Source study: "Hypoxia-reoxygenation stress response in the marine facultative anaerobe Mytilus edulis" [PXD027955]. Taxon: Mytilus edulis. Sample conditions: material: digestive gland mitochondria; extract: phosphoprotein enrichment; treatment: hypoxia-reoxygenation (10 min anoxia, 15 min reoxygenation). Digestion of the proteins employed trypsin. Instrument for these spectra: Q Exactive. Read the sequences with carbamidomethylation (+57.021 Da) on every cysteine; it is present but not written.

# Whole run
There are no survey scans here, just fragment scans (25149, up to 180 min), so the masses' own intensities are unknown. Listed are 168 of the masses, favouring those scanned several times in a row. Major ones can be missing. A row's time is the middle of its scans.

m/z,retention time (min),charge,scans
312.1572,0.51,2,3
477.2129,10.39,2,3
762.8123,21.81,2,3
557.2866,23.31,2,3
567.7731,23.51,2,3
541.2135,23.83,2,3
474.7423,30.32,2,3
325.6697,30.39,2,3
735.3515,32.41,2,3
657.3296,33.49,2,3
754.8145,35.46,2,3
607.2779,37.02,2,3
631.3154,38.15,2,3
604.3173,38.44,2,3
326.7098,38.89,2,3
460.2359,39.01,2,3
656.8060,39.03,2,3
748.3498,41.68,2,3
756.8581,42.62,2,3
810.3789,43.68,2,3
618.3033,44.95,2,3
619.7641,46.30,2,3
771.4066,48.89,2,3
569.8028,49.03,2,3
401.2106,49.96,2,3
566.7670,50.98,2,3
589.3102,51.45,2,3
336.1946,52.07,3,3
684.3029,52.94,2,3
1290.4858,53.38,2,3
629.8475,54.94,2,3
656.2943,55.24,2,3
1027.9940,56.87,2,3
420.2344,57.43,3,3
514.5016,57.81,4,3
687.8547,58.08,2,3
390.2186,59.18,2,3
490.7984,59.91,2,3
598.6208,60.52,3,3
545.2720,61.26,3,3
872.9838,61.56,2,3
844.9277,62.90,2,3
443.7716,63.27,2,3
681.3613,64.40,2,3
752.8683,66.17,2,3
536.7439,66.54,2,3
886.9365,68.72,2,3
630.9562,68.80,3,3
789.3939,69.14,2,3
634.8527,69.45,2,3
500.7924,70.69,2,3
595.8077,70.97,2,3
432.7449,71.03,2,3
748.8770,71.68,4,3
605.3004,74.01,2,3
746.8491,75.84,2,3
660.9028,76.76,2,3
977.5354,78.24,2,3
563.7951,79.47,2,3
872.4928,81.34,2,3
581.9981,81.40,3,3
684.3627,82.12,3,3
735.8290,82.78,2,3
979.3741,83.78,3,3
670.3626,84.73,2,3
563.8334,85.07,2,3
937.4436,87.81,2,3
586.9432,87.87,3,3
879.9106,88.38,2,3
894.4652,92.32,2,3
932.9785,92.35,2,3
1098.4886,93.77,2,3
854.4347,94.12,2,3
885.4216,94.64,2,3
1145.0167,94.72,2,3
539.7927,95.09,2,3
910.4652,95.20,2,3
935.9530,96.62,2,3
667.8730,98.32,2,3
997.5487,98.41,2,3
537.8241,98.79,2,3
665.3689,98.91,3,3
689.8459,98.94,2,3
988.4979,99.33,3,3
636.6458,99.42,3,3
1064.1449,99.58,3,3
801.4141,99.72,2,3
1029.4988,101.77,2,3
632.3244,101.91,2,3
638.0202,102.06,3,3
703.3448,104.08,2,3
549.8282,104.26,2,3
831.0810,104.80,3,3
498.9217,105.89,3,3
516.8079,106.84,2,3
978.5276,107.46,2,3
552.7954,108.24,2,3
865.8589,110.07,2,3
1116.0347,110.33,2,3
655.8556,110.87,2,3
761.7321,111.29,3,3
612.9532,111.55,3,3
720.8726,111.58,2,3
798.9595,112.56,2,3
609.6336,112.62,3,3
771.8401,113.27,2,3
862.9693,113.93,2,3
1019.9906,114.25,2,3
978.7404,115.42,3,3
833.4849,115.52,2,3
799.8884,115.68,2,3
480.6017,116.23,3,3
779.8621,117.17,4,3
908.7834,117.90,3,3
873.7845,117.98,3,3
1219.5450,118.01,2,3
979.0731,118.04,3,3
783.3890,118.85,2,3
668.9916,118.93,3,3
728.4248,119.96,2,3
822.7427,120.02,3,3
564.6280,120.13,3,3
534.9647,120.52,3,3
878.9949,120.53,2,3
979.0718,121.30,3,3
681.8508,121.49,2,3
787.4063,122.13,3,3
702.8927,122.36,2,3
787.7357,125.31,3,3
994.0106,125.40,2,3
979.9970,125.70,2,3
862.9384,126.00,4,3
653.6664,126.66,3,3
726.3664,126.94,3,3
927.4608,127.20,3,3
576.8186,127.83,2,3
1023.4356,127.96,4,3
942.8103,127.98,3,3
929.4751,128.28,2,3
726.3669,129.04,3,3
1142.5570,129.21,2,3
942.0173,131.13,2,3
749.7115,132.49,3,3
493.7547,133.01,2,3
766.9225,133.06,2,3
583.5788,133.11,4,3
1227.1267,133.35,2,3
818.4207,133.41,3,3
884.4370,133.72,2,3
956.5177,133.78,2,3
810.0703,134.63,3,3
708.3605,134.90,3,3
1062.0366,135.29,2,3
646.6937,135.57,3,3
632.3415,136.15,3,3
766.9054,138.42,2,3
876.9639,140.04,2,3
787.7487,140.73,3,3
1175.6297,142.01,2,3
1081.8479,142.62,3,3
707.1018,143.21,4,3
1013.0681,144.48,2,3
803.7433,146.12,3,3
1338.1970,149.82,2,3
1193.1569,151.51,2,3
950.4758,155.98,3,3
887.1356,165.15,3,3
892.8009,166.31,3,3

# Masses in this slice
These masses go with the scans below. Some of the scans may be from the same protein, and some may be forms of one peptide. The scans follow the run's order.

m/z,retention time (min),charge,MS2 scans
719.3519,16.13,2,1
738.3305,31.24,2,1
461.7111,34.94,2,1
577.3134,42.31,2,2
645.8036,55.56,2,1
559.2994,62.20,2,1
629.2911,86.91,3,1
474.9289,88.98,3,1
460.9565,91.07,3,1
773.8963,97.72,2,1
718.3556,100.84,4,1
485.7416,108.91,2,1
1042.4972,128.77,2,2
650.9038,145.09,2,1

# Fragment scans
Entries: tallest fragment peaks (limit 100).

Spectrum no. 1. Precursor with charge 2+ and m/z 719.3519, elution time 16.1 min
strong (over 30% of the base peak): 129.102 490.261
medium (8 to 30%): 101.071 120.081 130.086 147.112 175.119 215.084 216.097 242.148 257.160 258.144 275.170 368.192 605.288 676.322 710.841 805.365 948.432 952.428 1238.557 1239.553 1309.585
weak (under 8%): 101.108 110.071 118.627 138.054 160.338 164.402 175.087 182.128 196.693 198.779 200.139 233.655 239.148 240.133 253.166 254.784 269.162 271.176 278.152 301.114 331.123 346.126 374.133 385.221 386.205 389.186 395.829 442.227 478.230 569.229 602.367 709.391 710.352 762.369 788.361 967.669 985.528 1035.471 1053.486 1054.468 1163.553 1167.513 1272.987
Sequences that fit:
#1 KAANTFEADSQQK: moderate, 75%
Peak labels:
mz,ion
101.071,imm Q
101.108,a1
120.081,imm F
129.102,y1-18
130.086,y1-17
147.112,y1
182.128,b2-18
200.139,b2
216.097,internal-NT
253.166,b3-18
257.160,y2-18
258.144,y2-17
271.176,b3
275.170,y2
331.123,internal-DSQ
368.192,b4-17
385.221,b4
386.205,y3-17
490.261,y4
605.288,y5
676.322,y6
710.352,precursor-18^2
710.841,precursor-17^2
762.369,b7
805.365,y7
948.432,b9
952.428,y8
1035.471,b10
1053.486,y9
1167.513,y10
1238.557,y11
1239.553,y11 13C
1309.585,y12

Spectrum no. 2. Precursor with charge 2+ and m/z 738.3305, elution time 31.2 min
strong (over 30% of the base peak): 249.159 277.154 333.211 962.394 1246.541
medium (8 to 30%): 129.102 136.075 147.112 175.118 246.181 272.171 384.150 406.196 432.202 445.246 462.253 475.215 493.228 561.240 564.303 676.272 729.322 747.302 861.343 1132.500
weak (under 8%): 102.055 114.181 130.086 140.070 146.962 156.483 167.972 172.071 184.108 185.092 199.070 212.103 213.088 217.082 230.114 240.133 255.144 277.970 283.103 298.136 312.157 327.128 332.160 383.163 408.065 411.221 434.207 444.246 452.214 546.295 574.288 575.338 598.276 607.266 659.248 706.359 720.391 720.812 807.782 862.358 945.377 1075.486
Sequences that fit:
#1 QTNGITNADECPR: very strong, 99%
Peak labels:
mz,ion
102.055,imm E
172.071,internal-NG
175.118,y1
212.103,b2-18
213.088,b2-17
230.114,b2
255.144,y2-17
272.171,y2
327.128,b3-17
383.163,b4-18
384.150,b4-17
432.202,y3
561.240,y4
598.276,b6-17
659.248,y5-17
676.272,y5
729.322,precursor-18^2
747.302,y6
861.343,y7
945.377,y8-17
962.394,y8
1075.486,y9
1132.500,y10
1246.541,y11

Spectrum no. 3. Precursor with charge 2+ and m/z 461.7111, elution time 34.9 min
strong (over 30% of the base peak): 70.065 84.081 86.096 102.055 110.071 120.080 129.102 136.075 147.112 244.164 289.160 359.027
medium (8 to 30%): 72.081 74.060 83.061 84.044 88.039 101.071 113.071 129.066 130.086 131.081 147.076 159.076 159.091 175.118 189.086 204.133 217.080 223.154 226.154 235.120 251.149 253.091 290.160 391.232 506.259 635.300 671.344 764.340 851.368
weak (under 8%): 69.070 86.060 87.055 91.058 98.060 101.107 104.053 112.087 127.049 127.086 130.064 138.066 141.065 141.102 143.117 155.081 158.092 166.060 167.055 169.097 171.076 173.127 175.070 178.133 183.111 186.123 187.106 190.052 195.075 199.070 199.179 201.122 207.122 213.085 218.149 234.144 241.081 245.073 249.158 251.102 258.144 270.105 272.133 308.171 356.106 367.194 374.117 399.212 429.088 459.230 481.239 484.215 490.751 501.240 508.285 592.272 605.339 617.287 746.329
Sequences that fit:
#1 ASEEDFPK: very strong, 99%
Peak labels:
mz,ion
70.065,imm P
84.044,imm E-18
84.081,imm K-17
88.039,imm D
101.107,imm K
102.055,imm E
120.080,imm F
129.102,y1-18
130.086,y1-17
131.081,a2
141.065,b2-18
147.112,y1
159.076,b2
226.154,y2-18
244.164,y2
270.105,b3-18
356.106,internal-EED-18
374.117,internal-EED
391.232,y3
506.259,y4
617.287,y5-18
635.300,y5
746.329,y6-18
764.340,y6
851.368,y7

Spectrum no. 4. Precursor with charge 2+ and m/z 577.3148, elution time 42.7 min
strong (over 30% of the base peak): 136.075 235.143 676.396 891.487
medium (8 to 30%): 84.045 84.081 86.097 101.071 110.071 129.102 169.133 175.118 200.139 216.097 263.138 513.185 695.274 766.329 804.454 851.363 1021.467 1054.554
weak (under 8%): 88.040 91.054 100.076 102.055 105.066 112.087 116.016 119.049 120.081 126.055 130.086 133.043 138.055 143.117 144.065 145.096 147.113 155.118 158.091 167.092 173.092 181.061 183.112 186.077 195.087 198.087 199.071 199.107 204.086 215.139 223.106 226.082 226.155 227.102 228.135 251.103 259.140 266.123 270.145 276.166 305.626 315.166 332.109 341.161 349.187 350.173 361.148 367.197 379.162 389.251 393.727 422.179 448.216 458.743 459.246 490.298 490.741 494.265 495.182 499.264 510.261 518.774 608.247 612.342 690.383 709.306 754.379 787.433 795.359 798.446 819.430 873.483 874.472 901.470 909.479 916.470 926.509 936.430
Sequences that fit:
#1 VYSQVSTITR: very strong, 99%
Peak labels:
mz,ion
84.045,imm Q-17
86.097,imm L/I
101.071,imm Q
112.087,imm R-17
136.075,imm Y
158.091,y1-17
175.118,y1
198.087,internal-SQ-18
200.139,internal-QV-28
215.139,internal-TI
216.097,internal-SQ
223.106,internal-YS-28
228.135,internal-QV
235.143,a2
251.103,internal-YS
259.140,y2-17
263.138,b2
276.166,y2
315.166,internal-SQV
350.173,b3
361.148,internal-YSQ-18
379.162,internal-YSQ
389.251,y3
393.727,y7-18^2
490.298,y4
518.774,y9-18^2
676.396,y6
787.433,y7-17
804.454,y7
873.483,y8-18
891.487,y8
1054.554,y9

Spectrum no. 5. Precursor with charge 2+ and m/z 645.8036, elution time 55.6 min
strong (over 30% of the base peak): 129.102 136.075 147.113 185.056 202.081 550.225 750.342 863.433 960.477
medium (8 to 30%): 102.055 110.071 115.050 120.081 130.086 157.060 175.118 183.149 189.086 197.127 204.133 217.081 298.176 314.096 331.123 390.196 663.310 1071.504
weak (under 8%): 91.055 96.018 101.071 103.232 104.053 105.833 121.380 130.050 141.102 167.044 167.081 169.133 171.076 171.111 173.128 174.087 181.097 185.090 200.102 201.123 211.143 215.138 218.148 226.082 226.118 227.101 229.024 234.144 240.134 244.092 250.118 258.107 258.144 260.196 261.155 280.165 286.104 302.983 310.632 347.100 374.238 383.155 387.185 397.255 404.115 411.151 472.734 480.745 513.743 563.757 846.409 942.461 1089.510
Sequences that fit:
#1 SNEPLSLCGEGK: very strong, 99%
Peak labels:
mz,ion
102.055,imm E
129.102,y1-18
130.086,y1-17
147.113,y1
173.128,internal-LS-28
174.087,a2
183.149,internal-PL-28
185.056,b2-17
201.123,internal-LS
202.081,b2
204.133,y2
211.143,internal-PL
226.082,internal-NE-18
227.101,internal-EP
244.092,internal-NE
280.165,internal-PLS-18
298.176,internal-PLS
314.096,b3-17
331.123,b3
347.100,internal-CGE
390.196,y4
411.151,b4-17
480.745,y9^2
550.225,y5
663.310,y6
750.342,y7
863.433,y8
942.461,y9-18
960.477,y9
1071.504,y10-18
1089.510,y10

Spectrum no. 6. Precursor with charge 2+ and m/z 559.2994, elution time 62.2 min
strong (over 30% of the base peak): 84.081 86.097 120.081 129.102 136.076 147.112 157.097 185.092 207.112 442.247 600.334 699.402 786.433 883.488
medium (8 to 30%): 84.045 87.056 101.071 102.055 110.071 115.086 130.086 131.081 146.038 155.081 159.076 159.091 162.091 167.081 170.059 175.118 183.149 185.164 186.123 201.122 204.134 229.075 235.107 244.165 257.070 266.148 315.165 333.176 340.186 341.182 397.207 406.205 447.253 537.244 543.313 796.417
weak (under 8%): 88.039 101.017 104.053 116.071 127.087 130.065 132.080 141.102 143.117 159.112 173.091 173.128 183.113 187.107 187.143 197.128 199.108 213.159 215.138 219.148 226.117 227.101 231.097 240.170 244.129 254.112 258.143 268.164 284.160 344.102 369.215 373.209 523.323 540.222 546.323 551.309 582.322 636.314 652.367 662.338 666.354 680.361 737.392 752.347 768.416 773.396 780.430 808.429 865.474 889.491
Sequences that fit:
#1 FSPSVGPIEGK: very strong, 99%
Peak labels:
mz,ion
84.045,imm E-18
84.081,imm K-17
86.097,imm L/I
102.055,imm E
120.081,imm F
127.087,internal-GP-28
129.102,y1-18
130.086,y1-17
147.112,y1
155.081,internal-GP
157.097,internal-VG
167.081,internal-SP-18
185.092,internal-SP
186.123,y2-18
187.107,y2-17
204.134,y2
207.112,a2
226.117,internal-SVG-18
235.107,b2
244.129,internal-SVG
266.148,internal-PSV-18
268.164,internal-GPI
284.160,internal-PSV
315.165,y3-18
333.176,y3
340.186,internal-PIE
341.182,internal-PSVG
397.207,internal-GPIE
442.247,y9^2
543.313,y5
582.322,y6-18
600.334,y6
699.402,y7
768.416,y8-18
786.433,y8
865.474,y9-18
883.488,y9

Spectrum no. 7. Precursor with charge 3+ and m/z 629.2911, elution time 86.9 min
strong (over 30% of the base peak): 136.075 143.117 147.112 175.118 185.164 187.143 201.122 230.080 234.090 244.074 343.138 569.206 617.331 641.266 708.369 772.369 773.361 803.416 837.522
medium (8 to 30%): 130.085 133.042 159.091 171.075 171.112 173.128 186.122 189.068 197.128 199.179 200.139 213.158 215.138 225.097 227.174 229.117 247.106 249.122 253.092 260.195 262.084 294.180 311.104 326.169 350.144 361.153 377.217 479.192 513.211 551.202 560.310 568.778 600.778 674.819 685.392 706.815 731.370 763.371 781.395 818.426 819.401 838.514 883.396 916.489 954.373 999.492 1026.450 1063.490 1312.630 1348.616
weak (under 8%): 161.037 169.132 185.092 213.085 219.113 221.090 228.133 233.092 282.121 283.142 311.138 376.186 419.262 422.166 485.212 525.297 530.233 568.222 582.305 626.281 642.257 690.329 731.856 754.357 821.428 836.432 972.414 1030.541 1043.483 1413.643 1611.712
Sequences that fit:
#1 CTVLPDHYQPSFM(ox)FK: very strong, 99%
Peak labels:
mz,ion
130.085,y1-17
133.042,a1
136.075,imm Y
147.112,y1
234.090,a2
244.074,b2-18
262.084,b2
294.180,y2
326.169,internal-LPD
343.138,b3-18
350.144,internal-PDH
361.153,b3
377.217,y3-64
479.192,internal-PSFM(ox)
513.211,internal-PDHY
568.778,y9-64^2
600.778,y9^2
641.266,internal-PDHYQ
674.819,y11-64^2
706.815,y11^2
708.369,y6-64
754.357,y6-18
772.369,y6
836.432,y7-64
883.396,y7-17
999.492,y8-64
1063.490,y8

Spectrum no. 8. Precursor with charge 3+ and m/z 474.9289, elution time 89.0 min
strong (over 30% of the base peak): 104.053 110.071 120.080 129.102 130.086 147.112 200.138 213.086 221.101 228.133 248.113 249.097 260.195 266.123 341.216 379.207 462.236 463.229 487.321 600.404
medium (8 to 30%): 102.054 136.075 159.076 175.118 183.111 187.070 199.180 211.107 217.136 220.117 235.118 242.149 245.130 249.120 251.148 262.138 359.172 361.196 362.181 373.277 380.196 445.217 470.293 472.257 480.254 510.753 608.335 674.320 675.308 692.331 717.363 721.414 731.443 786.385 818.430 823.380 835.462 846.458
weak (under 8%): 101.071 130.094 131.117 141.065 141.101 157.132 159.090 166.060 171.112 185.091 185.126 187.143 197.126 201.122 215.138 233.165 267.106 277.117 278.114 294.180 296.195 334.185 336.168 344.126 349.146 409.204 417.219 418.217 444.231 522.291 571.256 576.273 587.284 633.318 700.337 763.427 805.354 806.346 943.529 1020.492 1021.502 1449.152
Sequences that fit:
#1 QHITPDMLNLIK: very strong, 99%
Peak labels:
mz,ion
101.071,a1
104.053,imm M
110.071,imm H
129.102,y1-18
130.086,y1-17
147.112,y1
185.091,internal-PD-28
187.143,y3^2
197.126,internal-IT-18
200.138,internal-LN-28
213.086,internal-PD
215.138,internal-IT
217.136,internal-ML-28
228.133,internal-LN
245.130,internal-ML
248.113,b2-18
249.097,b2-17
251.148,internal-HI
260.195,y2
266.123,b2
341.216,internal-LNL
344.126,internal-PDM
359.172,internal-MLN
361.196,b3-18
362.181,b3-17
373.277,y3
379.207,b3
463.229,b4-17
470.293,y4-17
472.257,internal-MLNL
480.254,b4
487.321,y4
600.404,y5
674.320,b6-18
675.308,b6-17
692.331,b6
731.443,y6
805.354,b7-18
806.346,b7-17
823.380,b7
943.529,y8

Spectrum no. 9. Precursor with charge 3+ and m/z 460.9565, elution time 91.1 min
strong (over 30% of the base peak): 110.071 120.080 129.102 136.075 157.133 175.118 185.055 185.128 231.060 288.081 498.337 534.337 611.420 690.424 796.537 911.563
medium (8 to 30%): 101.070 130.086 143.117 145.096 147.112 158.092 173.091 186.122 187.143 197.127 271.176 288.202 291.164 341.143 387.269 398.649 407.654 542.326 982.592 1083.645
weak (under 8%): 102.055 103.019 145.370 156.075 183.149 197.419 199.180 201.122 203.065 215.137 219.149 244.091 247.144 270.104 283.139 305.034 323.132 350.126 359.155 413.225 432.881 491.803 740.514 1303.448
Sequences that fit:
#1 IAITADGKLPLLR: very strong, 99%
Peak labels:
mz,ion
157.133,a2
158.092,y1-17
175.118,y1
185.128,b2
244.091,internal-ADG
271.176,y2-17
288.202,y2
491.803,y9^2
498.337,y4
542.326,y10^2
611.420,y5
796.537,y7
911.563,y8
982.592,y9
1083.645,y10
Apparently also in the isolation window: DDGVFVLR, charge 2, m/z 460.74; its peaks: b2 231.060, b3 288.081, y3 387.269, y4 534.337, y6 690.424

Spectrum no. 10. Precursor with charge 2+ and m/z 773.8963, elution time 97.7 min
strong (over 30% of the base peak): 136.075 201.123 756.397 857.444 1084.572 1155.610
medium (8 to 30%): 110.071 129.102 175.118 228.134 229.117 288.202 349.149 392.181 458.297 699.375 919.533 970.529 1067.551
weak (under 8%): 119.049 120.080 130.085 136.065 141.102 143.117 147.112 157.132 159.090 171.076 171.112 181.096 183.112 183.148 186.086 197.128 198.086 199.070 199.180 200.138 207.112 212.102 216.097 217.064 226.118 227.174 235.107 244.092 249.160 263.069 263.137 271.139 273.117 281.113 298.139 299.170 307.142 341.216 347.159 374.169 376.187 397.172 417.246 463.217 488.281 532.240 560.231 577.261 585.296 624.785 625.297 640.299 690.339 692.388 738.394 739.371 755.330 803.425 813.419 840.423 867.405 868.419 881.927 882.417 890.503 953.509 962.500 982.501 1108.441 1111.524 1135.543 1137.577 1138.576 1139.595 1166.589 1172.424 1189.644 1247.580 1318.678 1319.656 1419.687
Sequences that fit:
#1 DLYANLTGPNAELR: very strong, 99%
Peak labels:
mz,ion
136.075,imm Y
175.118,y1
186.086,internal-AN
200.138,internal-NL-28
201.123,a2
207.112,internal-YA-28
212.102,internal-PN
228.134,internal-NL
229.117,b2
235.107,internal-YA
288.202,y2
299.170,internal-ANL
349.149,internal-YAN
374.169,b3-18
392.181,b3
417.246,y3
463.217,b4
488.281,y4
560.231,b5-17
577.261,b5
585.296,y5-17
690.339,b6
699.375,y6
738.394,y7-18
739.371,y7-17
756.397,y7
840.423,y8-17
857.444,y8
953.509,y9-17
970.529,y9
1067.551,y10-17
1084.572,y10
1138.576,y11-17
1155.610,y11
1318.678,y12

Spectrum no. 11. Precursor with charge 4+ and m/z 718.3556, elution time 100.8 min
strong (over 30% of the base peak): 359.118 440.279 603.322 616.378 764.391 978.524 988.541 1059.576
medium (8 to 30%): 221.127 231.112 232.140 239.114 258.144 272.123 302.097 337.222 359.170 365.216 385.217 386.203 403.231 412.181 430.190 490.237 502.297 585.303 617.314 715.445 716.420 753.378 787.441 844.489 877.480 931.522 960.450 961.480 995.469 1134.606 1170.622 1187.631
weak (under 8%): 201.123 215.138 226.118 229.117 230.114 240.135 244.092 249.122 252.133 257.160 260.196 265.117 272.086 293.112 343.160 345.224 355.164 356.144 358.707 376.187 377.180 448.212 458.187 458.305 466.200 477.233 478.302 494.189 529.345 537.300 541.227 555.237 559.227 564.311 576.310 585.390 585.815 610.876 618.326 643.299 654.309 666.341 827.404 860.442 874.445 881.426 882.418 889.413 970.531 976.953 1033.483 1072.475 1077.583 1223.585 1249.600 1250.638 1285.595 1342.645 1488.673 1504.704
Sequences that fit:
#1 HTPPGILALDN(deam)VHYFAQNQSENYIK: strong, 85%
Peak labels:
mz,ion
239.114,b2
260.196,y2
358.707,b7^2
385.217,b8-18^2
490.237,b5
537.300,y4
585.303,b6-18
603.322,b6
666.341,y5
716.420,b7
753.378,y6
787.441,b8
874.445,b16^2
881.426,y7
976.953,y16-18^2
995.469,y8
1033.483,y17-18^2
1504.704,y12

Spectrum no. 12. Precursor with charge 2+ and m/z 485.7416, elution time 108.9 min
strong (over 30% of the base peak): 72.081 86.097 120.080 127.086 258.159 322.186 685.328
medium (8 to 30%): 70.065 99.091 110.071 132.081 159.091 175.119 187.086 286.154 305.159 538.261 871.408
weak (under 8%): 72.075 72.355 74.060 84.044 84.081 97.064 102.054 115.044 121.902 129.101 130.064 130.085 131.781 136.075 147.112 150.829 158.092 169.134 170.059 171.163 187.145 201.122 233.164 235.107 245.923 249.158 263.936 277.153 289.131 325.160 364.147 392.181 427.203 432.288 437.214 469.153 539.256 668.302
Sequences that fit:
#1 VWFTDFR: very strong, 99%
Peak labels:
mz,ion
72.081,imm V
74.060,imm T
120.080,imm F
158.092,y1-17
159.091,imm W
175.119,y1
258.159,a2
286.154,b2
305.159,y2-17
322.186,y2
364.147,internal-FTD
427.203,y6-18^2
437.214,y3
538.261,y4
668.302,y5-17
685.328,y5
871.408,y6

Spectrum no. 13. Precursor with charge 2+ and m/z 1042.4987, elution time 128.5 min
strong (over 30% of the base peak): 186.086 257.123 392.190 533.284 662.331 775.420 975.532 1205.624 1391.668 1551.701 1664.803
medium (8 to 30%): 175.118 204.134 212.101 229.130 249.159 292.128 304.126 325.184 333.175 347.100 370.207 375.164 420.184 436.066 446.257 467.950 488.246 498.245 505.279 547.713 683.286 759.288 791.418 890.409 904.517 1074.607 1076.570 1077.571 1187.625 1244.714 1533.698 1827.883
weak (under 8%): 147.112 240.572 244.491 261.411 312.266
Sequences that fit:
#1 GAGAYICGEETSLIESLEGK: very strong, 99%
Peak labels:
mz,ion
147.112,y1
186.086,b3
204.134,y2
229.130,a4
257.123,b4
292.128,internal-GAY
333.175,y3
347.100,internal-CGE
392.190,a5
420.184,b5
446.257,y4
533.284,y5
662.331,y6
775.420,y7
975.532,y9
1076.570,y10
1077.571,y10 13C
1187.625,y11-18
1205.624,y11
1391.668,y13
1533.698,b15-18
1551.701,b15
1664.803,y15
1827.883,y16

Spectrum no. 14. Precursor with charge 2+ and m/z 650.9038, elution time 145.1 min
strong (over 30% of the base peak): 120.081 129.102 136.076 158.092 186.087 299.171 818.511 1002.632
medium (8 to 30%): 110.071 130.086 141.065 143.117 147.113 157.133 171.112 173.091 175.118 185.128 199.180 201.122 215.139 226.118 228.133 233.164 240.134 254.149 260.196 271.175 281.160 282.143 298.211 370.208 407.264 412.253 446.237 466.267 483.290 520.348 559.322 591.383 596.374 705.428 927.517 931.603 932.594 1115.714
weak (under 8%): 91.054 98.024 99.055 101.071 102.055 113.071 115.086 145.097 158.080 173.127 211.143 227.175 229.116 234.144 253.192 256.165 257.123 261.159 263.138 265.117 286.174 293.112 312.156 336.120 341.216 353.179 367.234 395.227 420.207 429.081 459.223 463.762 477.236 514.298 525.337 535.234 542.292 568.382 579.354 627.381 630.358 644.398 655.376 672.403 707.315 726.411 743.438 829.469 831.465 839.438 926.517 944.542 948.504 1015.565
Sequences that fit:
#1 NAIALLNALFIK: very strong, 99%
Peak labels:
mz,ion
120.081,imm F
129.102,y1-18
130.086,y1-17
147.113,y1
157.133,internal-AI-28
158.092,a2
185.128,internal-AI
186.087,b2
199.180,internal-LL-28
227.175,internal-LL
228.133,internal-LN
233.164,internal-LF-28
256.165,internal-AIA
260.196,y2
261.159,internal-LF
271.175,a3
281.160,b3-18
282.143,b3-17
298.211,internal-IAL
299.171,b3
341.216,internal-LLN
353.179,b4-17
370.208,b4
407.264,y3
412.253,internal-ALLN
446.237,internal-NALF
466.267,b5-17
483.290,b5
520.348,y4
568.382,a6
579.354,b6-17
591.383,y5
596.374,b6
705.428,y6
818.511,y7
931.603,y8
1002.632,y9
1115.714,y10

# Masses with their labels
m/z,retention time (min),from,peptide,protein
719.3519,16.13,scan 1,KAANTFEADSQQK (uncertain),-
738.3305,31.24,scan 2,QTNGITNADECPR,Hepatocyte growth factor receptor (A0A8S3PRS7)
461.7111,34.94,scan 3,ASEEDFPK,ELMO1 (A0A8S3R6S7)
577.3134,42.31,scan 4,VYSQVSTITR,Uncharacterized protein (A0A8S3TUS9)
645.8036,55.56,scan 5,SNEPLSLCGEGK,Hepatocyte growth factor receptor (A0A8S3PRS7)
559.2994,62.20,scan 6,FSPSVGPIEGK,Hepatocyte growth factor receptor (A0A8S3PRS7)
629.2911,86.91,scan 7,CTVLPDHYQPSFM(ox)FK,Hepatocyte growth factor receptor (A0A8S3PRS7)
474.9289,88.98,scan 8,QHITPDMLNLIK,ELMO1 (A0A8S3R6S7)
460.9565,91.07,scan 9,IAITADGKLPLLR,ELMO1 (A0A8S3R6S7)
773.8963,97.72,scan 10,DLYANLTGPNAELR,ELMO1 (A0A8S3R6S7)
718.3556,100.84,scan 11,HTPPGILALDN(deam)VHYFAQNQSENYIK,ELMO1 (A0A8S3R6S7)
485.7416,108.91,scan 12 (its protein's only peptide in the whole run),VWFTDFR,SLC5A6 (A0A8S3QQ25) (rests on one peptide)
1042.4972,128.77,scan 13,GAGAYICGEETSLIESLEGK,NDUFV1 (A0A8S3TF75)
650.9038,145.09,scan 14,NAIALLNALFIK,ELMO1 (A0A8S3R6S7)

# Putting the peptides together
- Scans 2, 5, 6 and 7: 4 peptides of Hepatocyte growth factor receptor (MEDL_1022, A0A8S3PRS7). These scans cover residues 1008-1019, 1308-1320, 1473-1483 and 1511-1525 of its 2207 residues.
- Scans 3, 8, 9, 10, 11 and 14: 6 peptides of ELMO1 (MEDL_18396, A0A8S3R6S7). These scans cover residues 37-49, 115-128, 265-276, 351-375, 450-457 and 518-529 of its 705 residues.